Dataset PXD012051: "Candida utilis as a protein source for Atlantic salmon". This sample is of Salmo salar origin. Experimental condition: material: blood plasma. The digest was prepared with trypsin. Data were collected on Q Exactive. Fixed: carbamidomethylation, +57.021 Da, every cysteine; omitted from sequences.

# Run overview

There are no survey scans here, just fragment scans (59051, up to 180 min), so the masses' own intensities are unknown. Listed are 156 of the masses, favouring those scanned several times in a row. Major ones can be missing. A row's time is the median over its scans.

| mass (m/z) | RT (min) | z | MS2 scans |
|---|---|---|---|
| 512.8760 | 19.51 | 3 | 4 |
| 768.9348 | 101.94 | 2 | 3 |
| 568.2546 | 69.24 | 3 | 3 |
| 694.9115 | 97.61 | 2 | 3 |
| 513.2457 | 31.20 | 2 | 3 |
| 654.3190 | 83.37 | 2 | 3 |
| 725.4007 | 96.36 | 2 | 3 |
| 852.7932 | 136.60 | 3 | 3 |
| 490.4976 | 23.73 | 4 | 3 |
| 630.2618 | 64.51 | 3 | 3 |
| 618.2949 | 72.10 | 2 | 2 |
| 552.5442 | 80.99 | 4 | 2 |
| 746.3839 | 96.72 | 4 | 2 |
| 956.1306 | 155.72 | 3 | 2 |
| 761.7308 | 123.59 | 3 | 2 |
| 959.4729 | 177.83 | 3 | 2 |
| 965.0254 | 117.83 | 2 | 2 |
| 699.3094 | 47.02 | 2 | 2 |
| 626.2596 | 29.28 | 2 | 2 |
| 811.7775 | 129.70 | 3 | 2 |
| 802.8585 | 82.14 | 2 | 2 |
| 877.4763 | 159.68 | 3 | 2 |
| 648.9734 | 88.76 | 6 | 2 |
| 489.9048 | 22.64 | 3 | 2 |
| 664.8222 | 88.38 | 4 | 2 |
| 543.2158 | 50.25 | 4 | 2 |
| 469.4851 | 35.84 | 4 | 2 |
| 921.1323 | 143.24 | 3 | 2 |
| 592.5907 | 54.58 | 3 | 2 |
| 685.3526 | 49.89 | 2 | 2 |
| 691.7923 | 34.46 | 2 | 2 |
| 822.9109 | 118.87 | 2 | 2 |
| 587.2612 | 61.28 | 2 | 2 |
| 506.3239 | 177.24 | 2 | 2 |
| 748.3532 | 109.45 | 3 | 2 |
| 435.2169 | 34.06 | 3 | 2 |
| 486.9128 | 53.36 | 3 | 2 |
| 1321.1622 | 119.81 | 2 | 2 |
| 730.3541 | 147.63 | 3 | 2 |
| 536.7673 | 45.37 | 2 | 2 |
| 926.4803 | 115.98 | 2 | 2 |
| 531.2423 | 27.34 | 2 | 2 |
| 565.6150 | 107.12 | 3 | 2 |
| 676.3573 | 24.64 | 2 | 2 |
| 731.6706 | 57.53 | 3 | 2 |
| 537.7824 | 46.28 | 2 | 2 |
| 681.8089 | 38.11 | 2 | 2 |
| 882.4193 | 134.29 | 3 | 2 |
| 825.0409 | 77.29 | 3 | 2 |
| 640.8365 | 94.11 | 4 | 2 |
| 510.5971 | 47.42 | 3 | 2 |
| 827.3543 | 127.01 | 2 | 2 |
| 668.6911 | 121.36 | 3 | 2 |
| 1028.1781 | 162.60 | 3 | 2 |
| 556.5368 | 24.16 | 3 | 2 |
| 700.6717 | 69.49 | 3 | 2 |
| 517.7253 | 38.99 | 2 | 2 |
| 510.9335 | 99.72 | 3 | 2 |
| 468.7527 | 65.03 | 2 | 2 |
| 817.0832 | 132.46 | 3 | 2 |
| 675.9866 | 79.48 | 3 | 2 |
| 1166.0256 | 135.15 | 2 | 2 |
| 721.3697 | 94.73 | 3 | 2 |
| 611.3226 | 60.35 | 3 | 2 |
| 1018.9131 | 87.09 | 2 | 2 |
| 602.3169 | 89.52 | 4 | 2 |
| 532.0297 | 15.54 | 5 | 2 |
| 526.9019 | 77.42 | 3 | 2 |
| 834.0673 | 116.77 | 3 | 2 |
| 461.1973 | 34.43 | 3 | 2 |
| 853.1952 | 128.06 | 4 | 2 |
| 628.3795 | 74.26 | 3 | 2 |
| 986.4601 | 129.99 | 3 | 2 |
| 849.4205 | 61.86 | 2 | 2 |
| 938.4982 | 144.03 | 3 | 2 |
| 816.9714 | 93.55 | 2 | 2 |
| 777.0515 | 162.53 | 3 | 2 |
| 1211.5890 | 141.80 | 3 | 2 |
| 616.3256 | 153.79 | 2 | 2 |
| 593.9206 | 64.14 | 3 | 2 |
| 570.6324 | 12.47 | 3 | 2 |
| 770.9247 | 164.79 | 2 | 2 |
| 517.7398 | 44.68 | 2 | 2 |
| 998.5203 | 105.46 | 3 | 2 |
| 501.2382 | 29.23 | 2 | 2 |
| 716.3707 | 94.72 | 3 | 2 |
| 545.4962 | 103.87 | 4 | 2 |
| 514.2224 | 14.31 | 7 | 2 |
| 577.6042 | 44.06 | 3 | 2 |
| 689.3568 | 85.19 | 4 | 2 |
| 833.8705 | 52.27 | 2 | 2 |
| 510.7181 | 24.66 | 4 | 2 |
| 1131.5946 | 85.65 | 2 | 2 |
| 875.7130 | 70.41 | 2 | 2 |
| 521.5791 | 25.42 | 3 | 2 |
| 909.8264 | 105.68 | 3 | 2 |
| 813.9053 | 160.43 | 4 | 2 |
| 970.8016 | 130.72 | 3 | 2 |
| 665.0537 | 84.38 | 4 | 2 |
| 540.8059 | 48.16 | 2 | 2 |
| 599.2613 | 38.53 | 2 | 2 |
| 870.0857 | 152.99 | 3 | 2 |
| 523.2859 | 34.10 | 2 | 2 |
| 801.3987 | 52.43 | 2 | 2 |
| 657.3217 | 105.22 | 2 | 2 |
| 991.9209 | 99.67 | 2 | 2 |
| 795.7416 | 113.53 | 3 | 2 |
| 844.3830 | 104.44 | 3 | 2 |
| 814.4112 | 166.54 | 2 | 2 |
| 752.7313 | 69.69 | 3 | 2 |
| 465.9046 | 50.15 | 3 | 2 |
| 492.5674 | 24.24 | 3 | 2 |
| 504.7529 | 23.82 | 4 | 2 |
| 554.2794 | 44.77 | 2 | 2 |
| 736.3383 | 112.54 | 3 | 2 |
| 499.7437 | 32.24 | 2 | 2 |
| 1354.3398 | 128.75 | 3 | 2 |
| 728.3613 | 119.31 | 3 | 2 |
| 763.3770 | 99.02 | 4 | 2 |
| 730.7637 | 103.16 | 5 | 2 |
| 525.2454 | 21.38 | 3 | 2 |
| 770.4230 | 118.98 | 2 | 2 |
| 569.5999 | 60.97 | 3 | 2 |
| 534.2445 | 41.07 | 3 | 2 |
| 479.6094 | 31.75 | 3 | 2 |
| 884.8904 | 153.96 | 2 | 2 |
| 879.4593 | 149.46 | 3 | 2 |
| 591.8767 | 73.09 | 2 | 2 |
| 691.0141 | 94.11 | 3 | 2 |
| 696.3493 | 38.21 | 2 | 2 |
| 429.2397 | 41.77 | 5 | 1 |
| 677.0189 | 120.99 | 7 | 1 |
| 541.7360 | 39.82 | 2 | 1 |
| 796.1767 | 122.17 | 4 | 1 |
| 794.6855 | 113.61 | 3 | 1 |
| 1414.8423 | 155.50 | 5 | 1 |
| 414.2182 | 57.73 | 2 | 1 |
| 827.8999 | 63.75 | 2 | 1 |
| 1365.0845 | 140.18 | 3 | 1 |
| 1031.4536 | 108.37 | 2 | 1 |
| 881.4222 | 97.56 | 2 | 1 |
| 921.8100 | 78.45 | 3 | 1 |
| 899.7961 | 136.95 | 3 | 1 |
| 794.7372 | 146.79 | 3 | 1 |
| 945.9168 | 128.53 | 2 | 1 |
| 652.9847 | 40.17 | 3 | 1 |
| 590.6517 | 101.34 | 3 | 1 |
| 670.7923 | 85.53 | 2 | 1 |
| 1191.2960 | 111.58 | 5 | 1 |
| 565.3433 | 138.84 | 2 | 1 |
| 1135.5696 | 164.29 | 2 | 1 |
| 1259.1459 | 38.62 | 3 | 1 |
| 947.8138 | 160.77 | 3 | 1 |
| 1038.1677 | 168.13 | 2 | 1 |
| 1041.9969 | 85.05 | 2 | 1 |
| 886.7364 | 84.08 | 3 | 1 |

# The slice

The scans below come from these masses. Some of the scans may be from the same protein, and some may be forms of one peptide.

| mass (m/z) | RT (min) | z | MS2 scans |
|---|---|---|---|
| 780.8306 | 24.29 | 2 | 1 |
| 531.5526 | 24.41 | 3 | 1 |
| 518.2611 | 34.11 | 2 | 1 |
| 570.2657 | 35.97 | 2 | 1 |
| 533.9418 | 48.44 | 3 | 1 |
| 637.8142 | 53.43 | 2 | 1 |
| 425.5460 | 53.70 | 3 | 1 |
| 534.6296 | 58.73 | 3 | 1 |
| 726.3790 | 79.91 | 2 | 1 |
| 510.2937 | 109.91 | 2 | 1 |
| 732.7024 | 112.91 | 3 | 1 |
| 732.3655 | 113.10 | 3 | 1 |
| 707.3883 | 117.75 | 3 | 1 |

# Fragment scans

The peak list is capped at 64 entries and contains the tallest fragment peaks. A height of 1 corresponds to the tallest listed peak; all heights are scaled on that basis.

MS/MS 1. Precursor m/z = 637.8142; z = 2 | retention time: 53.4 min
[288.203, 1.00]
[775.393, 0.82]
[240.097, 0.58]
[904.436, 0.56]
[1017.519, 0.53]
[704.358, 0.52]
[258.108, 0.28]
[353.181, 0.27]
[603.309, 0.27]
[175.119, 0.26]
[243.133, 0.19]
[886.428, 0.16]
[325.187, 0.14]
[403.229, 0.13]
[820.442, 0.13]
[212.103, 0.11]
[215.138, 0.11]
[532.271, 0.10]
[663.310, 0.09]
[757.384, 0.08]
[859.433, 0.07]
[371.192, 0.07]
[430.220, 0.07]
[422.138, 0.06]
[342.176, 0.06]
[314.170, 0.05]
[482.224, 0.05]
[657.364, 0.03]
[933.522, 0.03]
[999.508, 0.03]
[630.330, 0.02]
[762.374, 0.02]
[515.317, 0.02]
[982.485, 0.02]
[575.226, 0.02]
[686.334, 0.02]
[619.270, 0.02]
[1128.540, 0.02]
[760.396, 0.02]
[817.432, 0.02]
Candidate: EQLEATAEDLR (confidence 0.99)
Source protein: Apolipoprotein Eb (apoeb, A0A1S3N6Y0)
Peak assignments:
[288.203, 1.00] <y2>
[775.393, 0.82] <y7>
[240.097, 0.58] <b2-H2O>
[904.436, 0.56] <y8>
[1017.519, 0.53] <y9>
[704.358, 0.52] <y6>
[258.108, 0.28] <b2>
[353.181, 0.27] <b3-H2O>
[603.309, 0.27] <y5>
[175.119, 0.26] <y1>
[243.133, 0.19] <internal LE>
[886.428, 0.16] <y8-H2O>
[325.187, 0.14] <?>
[403.229, 0.13] <y3>
[820.442, 0.13] <?>
[212.103, 0.11] <?>
[215.138, 0.11] <internal LE-CO>
[532.271, 0.10] <y4>
[663.310, 0.09] <?>
[757.384, 0.08] <y7-H2O>
[859.433, 0.07] <?>
[371.192, 0.07] <b3>
[430.220, 0.07] <?>
[422.138, 0.06] <?>
[342.176, 0.06] <?>
[314.170, 0.05] <internal LEA>
[482.224, 0.05] <b4-H2O>
[657.364, 0.03] <?>
[933.522, 0.03] <?>
[999.508, 0.03] <y9-H2O>
[630.330, 0.02] <?>
[762.374, 0.02] <?>
[515.317, 0.02] <?>
[982.485, 0.02] <?>
[575.226, 0.02] <?>
[686.334, 0.02] <?>
[619.270, 0.02] <?>
[1128.540, 0.02] <?>
[760.396, 0.02] <?>
[817.432, 0.02] <?>

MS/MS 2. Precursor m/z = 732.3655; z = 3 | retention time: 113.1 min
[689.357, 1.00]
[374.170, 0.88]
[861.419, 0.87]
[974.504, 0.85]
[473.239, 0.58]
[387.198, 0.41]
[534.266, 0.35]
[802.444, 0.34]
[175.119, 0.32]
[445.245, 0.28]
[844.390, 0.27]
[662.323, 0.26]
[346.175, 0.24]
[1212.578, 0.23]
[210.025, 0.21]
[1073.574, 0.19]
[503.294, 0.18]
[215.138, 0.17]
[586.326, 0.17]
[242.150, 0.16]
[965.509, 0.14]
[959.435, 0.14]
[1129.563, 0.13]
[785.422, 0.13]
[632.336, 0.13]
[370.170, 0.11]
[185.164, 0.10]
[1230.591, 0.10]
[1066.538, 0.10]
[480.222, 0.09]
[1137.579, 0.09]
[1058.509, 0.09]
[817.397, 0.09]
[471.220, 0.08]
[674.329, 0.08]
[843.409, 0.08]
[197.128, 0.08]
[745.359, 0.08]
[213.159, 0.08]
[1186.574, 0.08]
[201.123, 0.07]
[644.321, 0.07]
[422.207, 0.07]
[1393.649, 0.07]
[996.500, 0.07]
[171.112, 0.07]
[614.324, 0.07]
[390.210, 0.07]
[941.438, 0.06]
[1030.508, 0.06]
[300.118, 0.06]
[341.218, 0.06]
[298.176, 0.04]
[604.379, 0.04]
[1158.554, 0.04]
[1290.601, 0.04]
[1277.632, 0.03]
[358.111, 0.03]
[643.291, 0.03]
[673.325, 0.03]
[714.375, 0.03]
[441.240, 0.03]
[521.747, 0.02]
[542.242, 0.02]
Candidate: DTEEIRNTVATYLGEIQSR (confidence 0.90)
Source protein: Apolipoprotein Eb (apoeb, A0A1S3N6Y0)
Peak assignments:
[689.357, 1.00] <y6>
[374.170, 0.88] <?>
[861.419, 0.87] <?>
[974.504, 0.85] <?>
[473.239, 0.58] <?>
[387.198, 0.41] <?>
[534.266, 0.35] <?>
[802.444, 0.34] <y7>
[175.119, 0.32] <y1>
[445.245, 0.28] <?>
[844.390, 0.27] <?>
[662.323, 0.26] <?>
[346.175, 0.24] <?>
[1212.578, 0.23] <b11-H2O>
[210.025, 0.21] <?>
[1073.574, 0.19] <?>
[503.294, 0.18] <y4>
[215.138, 0.17] <?>
[586.326, 0.17] <?>
[242.150, 0.16] <?>
[965.509, 0.14] <y8>
[959.435, 0.14] <b8>
[1129.563, 0.13] <b10>
[785.422, 0.13] <y7-NH3>
[632.336, 0.13] <y5>
[370.170, 0.11] <?>
[185.164, 0.10] <?>
[1230.591, 0.10] <b11>
[1066.538, 0.10] <y9>
[480.222, 0.09] <b8++>
[1137.579, 0.09] <y10>
[1058.509, 0.09] <b9>
[817.397, 0.09] <?>
[471.220, 0.08] <b8-H2O++>
[674.329, 0.08] <?>
[843.409, 0.08] <?>
[197.128, 0.08] <?>
[745.359, 0.08] <b13-NH3++>
[213.159, 0.08] <?>
[1186.574, 0.08] <?>
[201.123, 0.07] <?>
[644.321, 0.07] <?>
[422.207, 0.07] <?>
[1393.649, 0.07] <b12>
[996.500, 0.07] <?>
[171.112, 0.07] <?>
[614.324, 0.07] <y5-H2O>
[390.210, 0.07] <y3>
[941.438, 0.06] <b8-H2O>
[1030.508, 0.06] <a9>
[300.118, 0.06] <?>
[341.218, 0.06] <?>
[298.176, 0.04] <?>
[604.379, 0.04] <?>
[1158.554, 0.04] <?>
[1290.601, 0.04] <?>
[1277.632, 0.03] <?>
[358.111, 0.03] <?>
[643.291, 0.03] <?>
[673.325, 0.03] <?>
[714.375, 0.03] <?>
[441.240, 0.03] <?>
[521.747, 0.02] <?>
[542.242, 0.02] <?>

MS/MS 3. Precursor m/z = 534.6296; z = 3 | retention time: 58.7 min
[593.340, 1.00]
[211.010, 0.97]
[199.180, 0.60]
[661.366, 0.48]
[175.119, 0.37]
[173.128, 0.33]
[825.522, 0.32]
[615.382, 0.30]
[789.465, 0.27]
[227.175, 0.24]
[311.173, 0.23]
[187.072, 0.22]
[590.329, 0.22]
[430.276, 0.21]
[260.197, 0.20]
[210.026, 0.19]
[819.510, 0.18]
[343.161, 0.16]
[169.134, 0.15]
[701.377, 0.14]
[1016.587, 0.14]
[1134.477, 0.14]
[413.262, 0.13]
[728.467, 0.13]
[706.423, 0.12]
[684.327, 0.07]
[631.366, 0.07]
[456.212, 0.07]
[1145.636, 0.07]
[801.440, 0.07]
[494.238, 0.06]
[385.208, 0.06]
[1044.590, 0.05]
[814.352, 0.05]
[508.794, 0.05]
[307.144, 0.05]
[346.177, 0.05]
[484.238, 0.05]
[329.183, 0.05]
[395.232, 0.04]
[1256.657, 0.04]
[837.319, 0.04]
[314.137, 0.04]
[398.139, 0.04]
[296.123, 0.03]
Candidate: ADGLVENLKASQLSR via the M+1 peak (confidence 0.99)
Source protein: Apolipoprotein Eb (apoeb, A0A1S3N6Y0)
Peak assignments:
[593.340, 1.00] <?>
[211.010, 0.97] <?>
[199.180, 0.60] <?>
[661.366, 0.48] <y6>
[175.119, 0.37] <y1>
[173.128, 0.33] <?>
[825.522, 0.32] <?>
[615.382, 0.30] <?>
[789.465, 0.27] <y7>
[227.175, 0.24] <?>
[311.173, 0.23] <internal SQL-H2O>
[187.072, 0.22] <b2>
[590.329, 0.22] <y5>
[430.276, 0.21] <?>
[260.197, 0.20] <?>
[210.026, 0.19] <?>
[819.510, 0.18] <?>
[343.161, 0.16] <internal VEN>
[169.134, 0.15] <?>
[701.377, 0.14] <?>
[1016.587, 0.14] <y9>
[1134.477, 0.14] <?>
[413.262, 0.13] <?>
[728.467, 0.13] <?>
[706.423, 0.12] <?>
[684.327, 0.07] <?>
[631.366, 0.07] <?>
[456.212, 0.07] <?>
[1145.636, 0.07] <y10>
[801.440, 0.07] <?>
[494.238, 0.06] <?>
[385.208, 0.06] <internal DGLV>
[1044.590, 0.05] <?>
[814.352, 0.05] <?>
[508.794, 0.05] <y9++>
[307.144, 0.05] <?>
[346.177, 0.05] <?>
[484.238, 0.05] <?>
[329.183, 0.05] <internal SQL>
[395.232, 0.04] <y7++>
[1256.657, 0.04] <?>
[837.319, 0.04] <?>
[314.137, 0.04] <?>
[398.139, 0.04] <?>
[296.123, 0.03] <?>

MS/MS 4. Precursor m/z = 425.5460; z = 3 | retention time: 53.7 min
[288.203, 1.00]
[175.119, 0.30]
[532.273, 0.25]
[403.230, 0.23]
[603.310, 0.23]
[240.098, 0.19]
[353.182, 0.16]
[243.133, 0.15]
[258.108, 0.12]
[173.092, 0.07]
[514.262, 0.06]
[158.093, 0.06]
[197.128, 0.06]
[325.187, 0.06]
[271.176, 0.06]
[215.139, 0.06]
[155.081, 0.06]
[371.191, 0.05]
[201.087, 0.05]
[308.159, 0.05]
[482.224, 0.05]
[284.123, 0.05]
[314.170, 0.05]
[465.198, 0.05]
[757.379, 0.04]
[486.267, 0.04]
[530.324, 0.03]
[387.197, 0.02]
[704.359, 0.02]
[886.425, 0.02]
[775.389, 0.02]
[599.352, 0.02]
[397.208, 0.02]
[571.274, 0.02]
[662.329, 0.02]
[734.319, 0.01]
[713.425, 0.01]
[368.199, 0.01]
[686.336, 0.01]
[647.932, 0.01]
The same neutral mass as scan 1, in a different charge state and at about the same time. Shared peaks include scan 1's b3, y1, y2, y3, y4, y5, y6 and y7.
Candidate: EQLEATAEDLR (confidence 0.99)
Source protein: Apolipoprotein Eb (apoeb, A0A1S3N6Y0)
Peak assignments:
[288.203, 1.00] <y2>
[175.119, 0.30] <y1>
[532.273, 0.25] <y4>
[403.230, 0.23] <y3>
[603.310, 0.23] <y5>
[240.098, 0.19] <b2-H2O>
[353.182, 0.16] <b3-H2O>
[243.133, 0.15] <internal LE>
[258.108, 0.12] <b2>
[173.092, 0.07] <internal AT>
[514.262, 0.06] <y4-H2O>
[158.093, 0.06] <y1-NH3>
[197.128, 0.06] <?>
[325.187, 0.06] <?>
[271.176, 0.06] <y2-NH3>
[215.139, 0.06] <internal LE-CO>
[155.081, 0.06] <internal AT-H2O>
[371.191, 0.05] <b3>
[201.087, 0.05] <internal EA>
[308.159, 0.05] <?>
[482.224, 0.05] <b4-H2O>
[284.123, 0.05] <?>
[314.170, 0.05] <internal LEA>
[465.198, 0.05] <?>
[757.379, 0.04] <y7-H2O>
[486.267, 0.04] <?>
[530.324, 0.03] <?>
[387.197, 0.02] <?>
[704.359, 0.02] <y6>
[886.425, 0.02] <y8-H2O>
[775.389, 0.02] <y7>
[599.352, 0.02] <?>
[397.208, 0.02] <?>
[571.274, 0.02] <b5>
[662.329, 0.02] <?>
[734.319, 0.01] <?>
[713.425, 0.01] <?>
[368.199, 0.01] <?>
[686.336, 0.01] <?>
[647.932, 0.01] <?>

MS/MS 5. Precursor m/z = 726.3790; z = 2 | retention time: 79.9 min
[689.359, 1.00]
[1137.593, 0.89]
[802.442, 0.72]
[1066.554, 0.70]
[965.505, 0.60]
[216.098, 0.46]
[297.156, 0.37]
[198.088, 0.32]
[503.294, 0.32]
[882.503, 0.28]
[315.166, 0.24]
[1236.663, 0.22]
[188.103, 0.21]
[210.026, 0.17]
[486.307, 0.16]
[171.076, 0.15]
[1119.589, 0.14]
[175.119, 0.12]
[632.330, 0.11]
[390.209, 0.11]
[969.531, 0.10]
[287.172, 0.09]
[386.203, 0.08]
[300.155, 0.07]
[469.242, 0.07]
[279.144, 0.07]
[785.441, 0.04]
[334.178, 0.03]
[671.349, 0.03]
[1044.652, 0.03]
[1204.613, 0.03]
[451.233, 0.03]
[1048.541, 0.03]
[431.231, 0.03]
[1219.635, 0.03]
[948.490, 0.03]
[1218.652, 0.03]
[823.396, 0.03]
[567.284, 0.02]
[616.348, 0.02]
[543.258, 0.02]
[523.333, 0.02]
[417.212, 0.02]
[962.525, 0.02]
Compared with scan 2, this peptide measures about 743.33 Da lighter. The peaks in common include that scan's y3, y4, y5, y6, y7, y8, y9 and y10. Shifted by that mass: scan 2's b8 to 216.098 (b2 here).
Candidate: NTVATYLGEIQSR (confidence 0.99)
Source protein: Apolipoprotein Eb (apoeb, A0A1S3N6Y0)
Peak assignments:
[689.359, 1.00] <y6>
[1137.593, 0.89] <y10>
[802.442, 0.72] <y7>
[1066.554, 0.70] <y9>
[965.505, 0.60] <y8>
[216.098, 0.46] <b2>
[297.156, 0.37] <b3-H2O>
[198.088, 0.32] <b2-H2O>
[503.294, 0.32] <y4>
[882.503, 0.28] <?>
[315.166, 0.24] <b3>
[1236.663, 0.22] <y11>
[188.103, 0.21] <a2>
[210.026, 0.17] <?>
[486.307, 0.16] <?>
[171.076, 0.15] <?>
[1119.589, 0.14] <y10-H2O>
[175.119, 0.12] <y1>
[632.330, 0.11] <y5>
[390.209, 0.11] <y3>
[969.531, 0.10] <?>
[287.172, 0.09] <a3>
[386.203, 0.08] <b4>
[300.155, 0.07] <internal LGE>
[469.242, 0.07] <b5-H2O>
[279.144, 0.07] <?>
[785.441, 0.04] <?>
[334.178, 0.03] <internal YLG>
[671.349, 0.03] <y6-H2O>
[1044.652, 0.03] <?>
[1204.613, 0.03] <?>
[451.233, 0.03] <?>
[1048.541, 0.03] <y9-H2O>
[431.231, 0.03] <?>
[1219.635, 0.03] <y11-NH3>
[948.490, 0.03] <?>
[1218.652, 0.03] <y11-H2O>
[823.396, 0.03] <?>
[567.284, 0.02] <?>
[616.348, 0.02] <?>
[543.258, 0.02] <?>
[523.333, 0.02] <?>
[417.212, 0.02] <?>
[962.525, 0.02] <?>

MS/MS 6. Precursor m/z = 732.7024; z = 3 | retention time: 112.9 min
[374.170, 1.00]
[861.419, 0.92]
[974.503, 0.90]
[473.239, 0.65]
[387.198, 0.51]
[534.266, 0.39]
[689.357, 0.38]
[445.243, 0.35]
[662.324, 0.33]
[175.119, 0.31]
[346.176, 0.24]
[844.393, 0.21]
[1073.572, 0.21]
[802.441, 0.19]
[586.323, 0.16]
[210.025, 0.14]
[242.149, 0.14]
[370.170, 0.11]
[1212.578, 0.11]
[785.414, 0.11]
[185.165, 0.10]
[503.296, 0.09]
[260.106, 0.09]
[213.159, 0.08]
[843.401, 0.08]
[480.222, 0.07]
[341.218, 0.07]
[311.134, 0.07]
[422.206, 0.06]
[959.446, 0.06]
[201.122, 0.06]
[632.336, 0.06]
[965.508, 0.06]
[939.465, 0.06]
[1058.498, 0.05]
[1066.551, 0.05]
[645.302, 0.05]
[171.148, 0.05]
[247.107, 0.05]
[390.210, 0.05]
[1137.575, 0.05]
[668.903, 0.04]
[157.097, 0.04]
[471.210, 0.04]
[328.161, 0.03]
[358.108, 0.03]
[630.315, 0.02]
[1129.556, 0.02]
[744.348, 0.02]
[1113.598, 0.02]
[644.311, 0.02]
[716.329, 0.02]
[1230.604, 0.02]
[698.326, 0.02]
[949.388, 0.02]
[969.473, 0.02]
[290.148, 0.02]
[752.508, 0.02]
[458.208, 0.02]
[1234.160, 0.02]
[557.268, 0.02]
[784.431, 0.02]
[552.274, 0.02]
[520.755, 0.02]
Candidate: DTEEIRNTVATYLGEIQSR via the M+1 peak (confidence 0.99)
Source protein: Apolipoprotein Eb (apoeb, A0A1S3N6Y0)
Peak assignments:
[374.170, 1.00] <?>
[861.419, 0.92] <?>
[974.503, 0.90] <?>
[473.239, 0.65] <?>
[387.198, 0.51] <?>
[534.266, 0.39] <?>
[689.357, 0.38] <y6>
[445.243, 0.35] <?>
[662.324, 0.33] <?>
[175.119, 0.31] <y1>
[346.176, 0.24] <?>
[844.393, 0.21] <?>
[1073.572, 0.21] <?>
[802.441, 0.19] <y7>
[586.323, 0.16] <?>
[210.025, 0.14] <?>
[242.149, 0.14] <?>
[370.170, 0.11] <?>
[1212.578, 0.11] <b11-H2O>
[785.414, 0.11] <y7-NH3>
[185.165, 0.10] <?>
[503.296, 0.09] <y4>
[260.106, 0.09] <?>
[213.159, 0.08] <?>
[843.401, 0.08] <?>
[480.222, 0.07] <b8++>
[341.218, 0.07] <?>
[311.134, 0.07] <?>
[422.206, 0.06] <?>
[959.446, 0.06] <b8>
[201.122, 0.06] <?>
[632.336, 0.06] <y5>
[965.508, 0.06] <y8>
[939.465, 0.06] <?>
[1058.498, 0.05] <b9>
[1066.551, 0.05] <y9>
[645.302, 0.05] <?>
[171.148, 0.05] <?>
[247.107, 0.05] <?>
[390.210, 0.05] <y3>
[1137.575, 0.05] <y10>
[668.903, 0.04] <?>
[157.097, 0.04] <?>
[471.210, 0.04] <b8-H2O++>
[328.161, 0.03] <?>
[358.108, 0.03] <?>
[630.315, 0.02] <?>
[1129.556, 0.02] <b10>
[744.348, 0.02] <b6>
[1113.598, 0.02] <?>
[644.311, 0.02] <?>
[716.329, 0.02] <?>
[1230.604, 0.02] <b11>
[698.326, 0.02] <?>
[949.388, 0.02] <?>
[969.473, 0.02] <?>
[290.148, 0.02] <?>
[752.508, 0.02] <?>
[458.208, 0.02] <?>
[1234.160, 0.02] <?>
[557.268, 0.02] <?>
[784.431, 0.02] <y7-H2O>
[552.274, 0.02] <?>
[520.755, 0.02] <b9-H2O++>

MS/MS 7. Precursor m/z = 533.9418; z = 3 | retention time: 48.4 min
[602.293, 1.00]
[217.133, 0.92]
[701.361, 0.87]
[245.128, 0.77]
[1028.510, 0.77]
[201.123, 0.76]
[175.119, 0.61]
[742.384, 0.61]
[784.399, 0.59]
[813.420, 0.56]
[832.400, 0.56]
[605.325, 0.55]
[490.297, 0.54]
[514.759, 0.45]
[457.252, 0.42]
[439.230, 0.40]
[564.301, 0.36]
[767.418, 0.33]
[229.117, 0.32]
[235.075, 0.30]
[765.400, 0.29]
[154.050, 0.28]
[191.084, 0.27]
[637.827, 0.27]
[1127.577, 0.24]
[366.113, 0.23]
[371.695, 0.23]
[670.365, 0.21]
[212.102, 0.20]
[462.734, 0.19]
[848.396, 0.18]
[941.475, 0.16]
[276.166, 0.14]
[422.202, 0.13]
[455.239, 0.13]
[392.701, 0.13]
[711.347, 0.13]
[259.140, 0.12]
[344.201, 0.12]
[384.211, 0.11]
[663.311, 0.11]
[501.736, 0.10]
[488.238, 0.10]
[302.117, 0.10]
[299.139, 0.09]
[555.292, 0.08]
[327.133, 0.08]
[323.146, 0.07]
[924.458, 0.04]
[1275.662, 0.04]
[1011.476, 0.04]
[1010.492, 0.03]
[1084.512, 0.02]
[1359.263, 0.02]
Candidate: VEPFVSQAHDTTIR (confidence 0.98)
Source protein: Apolipoprotein Eb (apoeb, A0A1S3N6Y0)
Peak assignments:
[602.293, 1.00] <?>
[217.133, 0.92] <internal PF-CO>
[701.361, 0.87] <?>
[245.128, 0.77] <internal PF>
[1028.510, 0.77] <y9>
[201.123, 0.76] <a2>
[175.119, 0.61] <y1>
[742.384, 0.61] <y6>
[784.399, 0.59] <?>
[813.420, 0.56] <y7>
[832.400, 0.56] <?>
[605.325, 0.55] <y5>
[490.297, 0.54] <y4>
[514.759, 0.45] <y9++>
[457.252, 0.42] <?>
[439.230, 0.40] <?>
[564.301, 0.36] <?>
[767.418, 0.33] <?>
[229.117, 0.32] <b2>
[235.075, 0.30] <?>
[765.400, 0.29] <?>
[154.050, 0.28] <?>
[191.084, 0.27] <?>
[637.827, 0.27] <y11++>
[1127.577, 0.24] <y10>
[366.113, 0.23] <?>
[371.695, 0.23] <y6++>
[670.365, 0.21] <?>
[212.102, 0.20] <?>
[462.734, 0.19] <y8-NH3++>
[848.396, 0.18] <?>
[941.475, 0.16] <y8>
[276.166, 0.14] <?>
[422.202, 0.13] <?>
[455.239, 0.13] <?>
[392.701, 0.13] <?>
[711.347, 0.13] <?>
[259.140, 0.12] <?>
[344.201, 0.12] <?>
[384.211, 0.11] <?>
[663.311, 0.11] <?>
[501.736, 0.10] <?>
[488.238, 0.10] <?>
[302.117, 0.10] <?>
[299.139, 0.09] <?>
[555.292, 0.08] <y10-H2O++>
[327.133, 0.08] <?>
[323.146, 0.07] <?>
[924.458, 0.04] <y8-NH3>
[1275.662, 0.04] <?>
[1011.476, 0.04] <y9-NH3>
[1010.492, 0.03] <y9-H2O>
[1084.512, 0.02] <?>
[1359.263, 0.02] <?>
Probably mixed in: SM(ox)MVYYTR (2+, m/z 533.74): 235.075 [b2] | 276.166 [y2] | 366.113 [b3] | 439.230 [y3] | 602.293 [y4] | 701.361 [y5] | 832.400 [y6]

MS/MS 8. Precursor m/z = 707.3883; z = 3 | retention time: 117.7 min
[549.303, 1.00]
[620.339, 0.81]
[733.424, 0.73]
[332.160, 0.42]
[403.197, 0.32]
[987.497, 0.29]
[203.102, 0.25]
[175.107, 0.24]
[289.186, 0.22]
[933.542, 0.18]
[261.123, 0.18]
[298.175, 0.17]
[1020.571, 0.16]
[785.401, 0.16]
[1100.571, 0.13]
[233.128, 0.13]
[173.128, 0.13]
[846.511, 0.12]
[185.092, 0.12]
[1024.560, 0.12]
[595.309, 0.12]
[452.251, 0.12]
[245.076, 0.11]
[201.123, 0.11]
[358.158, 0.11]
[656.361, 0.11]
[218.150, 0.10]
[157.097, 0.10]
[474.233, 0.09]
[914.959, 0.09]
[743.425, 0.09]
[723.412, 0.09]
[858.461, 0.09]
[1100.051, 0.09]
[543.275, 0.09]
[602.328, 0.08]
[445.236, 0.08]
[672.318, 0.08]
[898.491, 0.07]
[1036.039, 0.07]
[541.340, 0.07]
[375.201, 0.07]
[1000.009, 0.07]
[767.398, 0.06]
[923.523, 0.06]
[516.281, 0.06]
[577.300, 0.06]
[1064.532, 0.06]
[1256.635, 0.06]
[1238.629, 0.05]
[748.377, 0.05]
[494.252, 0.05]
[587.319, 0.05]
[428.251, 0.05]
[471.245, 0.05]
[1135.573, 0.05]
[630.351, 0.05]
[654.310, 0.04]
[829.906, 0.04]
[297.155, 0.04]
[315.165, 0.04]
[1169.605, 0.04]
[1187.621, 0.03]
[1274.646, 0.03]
Candidate: TTLEGKIDELSSLIAPYAAK (confidence 0.99)
Source protein: Apolipoprotein Eb (apoeb, A0A1S3N6Y0)
Peak assignments:
[549.303, 1.00] <y5>
[620.339, 0.81] <y6>
[733.424, 0.73] <y7>
[332.160, 0.42] <internal APY>
[403.197, 0.32] <internal APYA>
[987.497, 0.29] <b9>
[203.102, 0.25] <b2>
[175.107, 0.24] <a2>
[289.186, 0.22] <y3>
[933.542, 0.18] <y9>
[261.123, 0.18] <internal PY>
[298.175, 0.17] <b3-H2O>
[1020.571, 0.16] <y10>
[785.401, 0.16] <?>
[1100.571, 0.13] <b10>
[233.128, 0.13] <internal PY-CO>
[173.128, 0.13] <?>
[846.511, 0.12] <y8>
[185.092, 0.12] <b2-H2O>
[1024.560, 0.12] <?>
[595.309, 0.12] <?>
[452.251, 0.12] <y4>
[245.076, 0.11] <internal DE>
[201.123, 0.11] <y2-NH3>
[358.158, 0.11] <internal IDE>
[656.361, 0.11] <?>
[218.150, 0.10] <y2>
[157.097, 0.10] <?>
[474.233, 0.09] <?>
[914.959, 0.09] <?>
[743.425, 0.09] <b7>
[723.412, 0.09] <?>
[858.461, 0.09] <b8>
[1100.051, 0.09] <?>
[543.275, 0.09] <?>
[602.328, 0.08] <y17+++>
[445.236, 0.08] <?>
[672.318, 0.08] <?>
[898.491, 0.07] <?>
[1036.039, 0.07] <?>
[541.340, 0.07] <?>
[375.201, 0.07] <?>
[1000.009, 0.07] <?>
[767.398, 0.06] <?>
[923.523, 0.06] <?>
[516.281, 0.06] <?>
[577.300, 0.06] <?>
[1064.532, 0.06] <?>
[1256.635, 0.06] <b12-H2O>
[1238.629, 0.05] <?>
[748.377, 0.05] <?>
[494.252, 0.05] <b9++>
[587.319, 0.05] <?>
[428.251, 0.05] <internal LEGK>
[471.245, 0.05] <internal IDEL>
[1135.573, 0.05] <?>
[630.351, 0.05] <b6>
[654.310, 0.04] <?>
[829.906, 0.04] <?>
[297.155, 0.04] <internal EGK-H2O>
[315.165, 0.04] <internal EGK>
[1169.605, 0.04] <b11-H2O>
[1187.621, 0.03] <b11>
[1274.646, 0.03] <b12>

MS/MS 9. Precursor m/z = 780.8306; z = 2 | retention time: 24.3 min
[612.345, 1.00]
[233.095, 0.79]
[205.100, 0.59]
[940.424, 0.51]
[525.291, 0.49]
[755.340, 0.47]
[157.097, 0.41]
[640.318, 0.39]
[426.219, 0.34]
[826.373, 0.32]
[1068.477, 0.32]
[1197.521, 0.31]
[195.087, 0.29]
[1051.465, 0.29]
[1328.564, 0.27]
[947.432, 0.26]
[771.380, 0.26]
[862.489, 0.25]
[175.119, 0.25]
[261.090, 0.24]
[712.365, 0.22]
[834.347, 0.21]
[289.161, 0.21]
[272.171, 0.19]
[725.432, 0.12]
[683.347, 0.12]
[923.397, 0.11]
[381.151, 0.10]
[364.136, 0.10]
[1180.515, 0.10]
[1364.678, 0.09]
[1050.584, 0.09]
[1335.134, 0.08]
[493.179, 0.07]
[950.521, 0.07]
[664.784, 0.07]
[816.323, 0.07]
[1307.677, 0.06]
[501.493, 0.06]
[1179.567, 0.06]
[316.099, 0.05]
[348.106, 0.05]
Candidate: TMMEQNADDVHNR (confidence 0.99)
Source protein: a variant or close relative of Apolipoprotein Eb (apoeb, A0A1S3N6Y0)
Peak assignments:
[612.345, 1.00] <?>
[233.095, 0.79] <b2>
[205.100, 0.59] <a2>
[940.424, 0.51] <y8>
[525.291, 0.49] <y4>
[755.340, 0.47] <y6>
[157.097, 0.41] <?>
[640.318, 0.39] <y5>
[426.219, 0.34] <y3>
[826.373, 0.32] <y7>
[1068.477, 0.32] <y9>
[1197.521, 0.31] <y10>
[195.087, 0.29] <?>
[1051.465, 0.29] <y9-NH3>
[1328.564, 0.27] <y11>
[947.432, 0.26] <?>
[771.380, 0.26] <?>
[862.489, 0.25] <?>
[175.119, 0.25] <y1>
[261.090, 0.24] <internal ME>
[712.365, 0.22] <?>
[834.347, 0.21] <?>
[289.161, 0.21] <y2>
[272.171, 0.19] <?>
[725.432, 0.12] <?>
[683.347, 0.12] <?>
[923.397, 0.11] <y8-NH3>
[381.151, 0.10] <?>
[364.136, 0.10] <b3>
[1180.515, 0.10] <?>
[1364.678, 0.09] <?>
[1050.584, 0.09] <?>
[1335.134, 0.08] <?>
[493.179, 0.07] <b4>
[950.521, 0.07] <?>
[664.784, 0.07] <y11++>
[816.323, 0.07] <?>
[1307.677, 0.06] <?>
[501.493, 0.06] <?>
[1179.567, 0.06] <?>
[316.099, 0.05] <?>
[348.106, 0.05] <?>

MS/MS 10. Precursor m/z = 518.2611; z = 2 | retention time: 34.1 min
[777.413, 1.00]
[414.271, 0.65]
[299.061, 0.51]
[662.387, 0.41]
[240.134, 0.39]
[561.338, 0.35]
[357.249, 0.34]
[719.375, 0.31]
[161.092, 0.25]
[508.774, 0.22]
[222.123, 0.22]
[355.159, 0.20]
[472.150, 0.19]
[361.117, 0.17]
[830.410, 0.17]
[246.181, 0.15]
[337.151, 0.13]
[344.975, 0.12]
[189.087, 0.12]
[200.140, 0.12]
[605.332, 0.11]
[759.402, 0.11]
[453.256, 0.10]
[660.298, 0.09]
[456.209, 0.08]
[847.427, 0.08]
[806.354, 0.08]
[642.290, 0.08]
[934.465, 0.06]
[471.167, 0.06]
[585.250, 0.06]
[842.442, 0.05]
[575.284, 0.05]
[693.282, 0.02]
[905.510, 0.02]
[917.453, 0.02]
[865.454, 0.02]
Candidate: TSQNMDLVK (confidence 0.99)
Source protein: Apolipoprotein Eb (apoeb, A0A1S3N6Y0)
Peak assignments:
[777.413, 1.00] <?>
[414.271, 0.65] <?>
[299.061, 0.51] <?>
[662.387, 0.41] <?>
[240.134, 0.39] <?>
[561.338, 0.35] <?>
[357.249, 0.34] <?>
[719.375, 0.31] <y6>
[161.092, 0.25] <a2>
[508.774, 0.22] <?>
[222.123, 0.22] <?>
[355.159, 0.20] <?>
[472.150, 0.19] <?>
[361.117, 0.17] <?>
[830.410, 0.17] <y7-NH3>
[246.181, 0.15] <y2>
[337.151, 0.13] <?>
[344.975, 0.12] <?>
[189.087, 0.12] <b2>
[200.140, 0.12] <?>
[605.332, 0.11] <y5>
[759.402, 0.11] <?>
[453.256, 0.10] <?>
[660.298, 0.09] <?>
[456.209, 0.08] <?>
[847.427, 0.08] <y7>
[806.354, 0.08] <?>
[642.290, 0.08] <?>
[934.465, 0.06] <y8>
[471.167, 0.06] <?>
[585.250, 0.06] <?>
[842.442, 0.05] <?>
[575.284, 0.05] <?>
[693.282, 0.02] <?>
[905.510, 0.02] <?>
[917.453, 0.02] <?>
[865.454, 0.02] <?>
Probably mixed in: EKDTFGPLK (2+, m/z 517.78): 357.249 [y3] | 414.271 [y4] | 561.338 [y5] | 662.387 [y6] | 777.413 [y7] | 905.510 [y8]

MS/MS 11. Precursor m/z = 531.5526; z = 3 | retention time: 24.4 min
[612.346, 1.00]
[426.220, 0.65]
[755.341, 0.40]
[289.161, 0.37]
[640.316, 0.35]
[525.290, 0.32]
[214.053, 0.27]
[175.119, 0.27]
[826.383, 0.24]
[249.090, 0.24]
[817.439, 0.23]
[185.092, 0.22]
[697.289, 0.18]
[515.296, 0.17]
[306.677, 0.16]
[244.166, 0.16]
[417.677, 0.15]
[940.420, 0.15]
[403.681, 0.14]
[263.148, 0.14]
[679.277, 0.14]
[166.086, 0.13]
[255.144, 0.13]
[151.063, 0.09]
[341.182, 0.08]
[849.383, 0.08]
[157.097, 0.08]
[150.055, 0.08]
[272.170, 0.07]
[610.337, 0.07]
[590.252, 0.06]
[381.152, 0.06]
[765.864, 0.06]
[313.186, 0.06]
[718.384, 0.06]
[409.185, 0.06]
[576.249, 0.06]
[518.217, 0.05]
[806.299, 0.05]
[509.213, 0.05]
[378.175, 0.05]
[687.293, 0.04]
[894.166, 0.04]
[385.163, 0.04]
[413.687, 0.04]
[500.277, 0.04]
Relative to scan 9, this peptide measures about 31.99 Da heavier. Recurring here: that scan's y1, y2, y3, y4, y5, y6, y7 and y8.
Candidate: TM(ox)M(ox)EQNADDVHNR (confidence 0.99)
Source protein: a variant or close relative of Apolipoprotein Eb (apoeb, A0A1S3N6Y0)
Peak assignments:
[612.346, 1.00] <?>
[426.220, 0.65] <y3>
[755.341, 0.40] <y6>
[289.161, 0.37] <y2>
[640.316, 0.35] <y5>
[525.290, 0.32] <y4>
[214.053, 0.27] <?>
[175.119, 0.27] <y1>
[826.383, 0.24] <y7>
[249.090, 0.24] <b2>
[817.439, 0.23] <?>
[185.092, 0.22] <b2-CH4SO>
[697.289, 0.18] <?>
[515.296, 0.17] <?>
[306.677, 0.16] <?>
[244.166, 0.16] <?>
[417.677, 0.15] <?>
[940.420, 0.15] <y8>
[403.681, 0.14] <?>
[263.148, 0.14] <y4++>
[679.277, 0.14] <?>
[166.086, 0.13] <?>
[255.144, 0.13] <?>
[151.063, 0.09] <?>
[341.182, 0.08] <?>
[849.383, 0.08] <?>
[157.097, 0.08] <?>
[150.055, 0.08] <?>
[272.170, 0.07] <?>
[610.337, 0.07] <?>
[590.252, 0.06] <?>
[381.152, 0.06] <?>
[765.864, 0.06] <?>
[313.186, 0.06] <?>
[718.384, 0.06] <?>
[409.185, 0.06] <?>
[576.249, 0.06] <?>
[518.217, 0.05] <?>
[806.299, 0.05] <?>
[509.213, 0.05] <?>
[378.175, 0.05] <y6++>
[687.293, 0.04] <?>
[894.166, 0.04] <?>
[385.163, 0.04] <?>
[413.687, 0.04] <?>
[500.277, 0.04] <?>

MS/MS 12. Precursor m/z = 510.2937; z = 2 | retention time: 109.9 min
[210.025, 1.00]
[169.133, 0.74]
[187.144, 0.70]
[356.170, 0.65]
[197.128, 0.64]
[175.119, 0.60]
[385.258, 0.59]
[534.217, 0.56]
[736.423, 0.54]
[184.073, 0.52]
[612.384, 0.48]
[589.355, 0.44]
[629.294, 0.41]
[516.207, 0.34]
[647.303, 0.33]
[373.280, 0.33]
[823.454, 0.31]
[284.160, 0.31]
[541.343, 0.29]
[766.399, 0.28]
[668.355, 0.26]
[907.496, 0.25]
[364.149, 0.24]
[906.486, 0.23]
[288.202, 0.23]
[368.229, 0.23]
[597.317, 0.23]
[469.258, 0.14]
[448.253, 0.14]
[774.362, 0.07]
Candidate: (+26)-LGSFTDLLK (confidence 0.80)
Source protein: Apolipoprotein Eb (apoeb, A0A1S3N6Y0), if the peptide is right
Peak assignments:
[210.025, 1.00] <?>
[169.133, 0.74] <a2>
[187.144, 0.70] <?>
[356.170, 0.65] <?>
[197.128, 0.64] <b2>
[175.119, 0.60] <?>
[385.258, 0.59] <?>
[534.217, 0.56] <?>
[736.423, 0.54] <y6>
[184.073, 0.52] <?>
[612.384, 0.48] <?>
[589.355, 0.44] <y5>
[629.294, 0.41] <b6-H2O>
[516.207, 0.34] <?>
[647.303, 0.33] <b6>
[373.280, 0.33] <y3>
[823.454, 0.31] <y7>
[284.160, 0.31] <b3>
[541.343, 0.29] <?>
[766.399, 0.28] <?>
[668.355, 0.26] <?>
[907.496, 0.25] <?>
[364.149, 0.24] <internal FTD>
[906.486, 0.23] <?>
[288.202, 0.23] <?>
[368.229, 0.23] <?>
[597.317, 0.23] <?>
[469.258, 0.14] <?>
[448.253, 0.14] <?>
[774.362, 0.07] <?>

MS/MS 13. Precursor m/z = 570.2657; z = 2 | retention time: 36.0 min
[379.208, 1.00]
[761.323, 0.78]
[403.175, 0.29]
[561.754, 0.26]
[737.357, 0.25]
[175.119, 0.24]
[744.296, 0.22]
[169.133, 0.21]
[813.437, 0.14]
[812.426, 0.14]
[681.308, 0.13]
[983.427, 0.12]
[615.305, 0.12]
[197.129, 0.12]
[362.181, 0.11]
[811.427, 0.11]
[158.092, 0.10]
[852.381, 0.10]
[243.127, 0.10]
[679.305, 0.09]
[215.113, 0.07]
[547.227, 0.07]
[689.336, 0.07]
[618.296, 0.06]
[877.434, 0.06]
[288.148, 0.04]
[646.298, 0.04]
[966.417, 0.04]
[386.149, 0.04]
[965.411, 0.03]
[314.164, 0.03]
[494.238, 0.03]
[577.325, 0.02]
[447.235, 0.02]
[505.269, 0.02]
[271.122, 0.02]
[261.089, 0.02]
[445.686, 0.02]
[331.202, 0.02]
Candidate: NDRM(ox)IDFGR (confidence 0.90)
Source protein: Uncharacterized protein KIAA0408-like isoform X1 (LOC123743481, A0ABM3F0M8)
Peak assignments:
[379.208, 1.00] <y3>
[761.323, 0.78] <b6>
[403.175, 0.29] <?>
[561.754, 0.26] <precursor-NH3++>
[737.357, 0.25] <?>
[175.119, 0.24] <y1>
[744.296, 0.22] <b6-NH3>
[169.133, 0.21] <?>
[813.437, 0.14] <?>
[812.426, 0.14] <?>
[681.308, 0.13] <?>
[983.427, 0.12] <?>
[615.305, 0.12] <?>
[197.129, 0.12] <?>
[362.181, 0.11] <y3-NH3>
[811.427, 0.11] <?>
[158.092, 0.10] <y1-NH3>
[852.381, 0.10] <?>
[243.127, 0.10] <?>
[679.305, 0.09] <?>
[215.113, 0.07] <y2-NH3>
[547.227, 0.07] <?>
[689.336, 0.07] <?>
[618.296, 0.06] <?>
[877.434, 0.06] <?>
[288.148, 0.04] <?>
[646.298, 0.04] <b5>
[966.417, 0.04] <b8 isotope>
[386.149, 0.04] <?>
[965.411, 0.03] <b8>
[314.164, 0.03] <?>
[494.238, 0.03] <y4>
[577.325, 0.02] <?>
[447.235, 0.02] <?>
[505.269, 0.02] <?>
[271.122, 0.02] <?>
[261.089, 0.02] <?>
[445.686, 0.02] <?>
[331.202, 0.02] <?>

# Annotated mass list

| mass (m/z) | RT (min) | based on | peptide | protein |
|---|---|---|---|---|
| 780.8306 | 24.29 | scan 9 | TMMEQNADDVHNR | a variant or close relative of apoeb |
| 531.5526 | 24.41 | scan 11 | TM(ox)M(ox)EQNADDVHNR | a variant or close relative of apoeb |
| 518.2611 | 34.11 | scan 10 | TSQNMDLVK | apoeb |
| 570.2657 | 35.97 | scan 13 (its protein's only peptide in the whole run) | NDRM(ox)IDFGR | Uncharacterized protein KIAA0408-like isoform X1 (A0ABM3F0M8) (rests on one peptide) |
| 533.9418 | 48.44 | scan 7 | VEPFVSQAHDTTIR | apoeb |
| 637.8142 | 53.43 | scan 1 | EQLEATAEDLR | apoeb |
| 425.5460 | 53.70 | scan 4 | EQLEATAEDLR | apoeb |
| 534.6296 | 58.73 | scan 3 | ADGLVENLKASQLSR via the M+1 peak | apoeb |
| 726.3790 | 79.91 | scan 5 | NTVATYLGEIQSR | apoeb |
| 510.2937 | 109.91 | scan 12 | (+26)-LGSFTDLLK (uncertain) | apoeb, if the peptide is right |
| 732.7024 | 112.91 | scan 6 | DTEEIRNTVATYLGEIQSR via the M+1 peak | apoeb |
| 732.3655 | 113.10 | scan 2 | DTEEIRNTVATYLGEIQSR | apoeb |
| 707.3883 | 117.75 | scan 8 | TTLEGKIDELSSLIAPYAAK | apoeb |

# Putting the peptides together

- Scans 1, 2, 3, 4, 5, 6, 7, 8, 9, 10 and 11: 8 peptides of Apolipoprotein Eb (apoeb, A0A1S3N6Y0) or of its close relatives. Scan 12 may belong here too.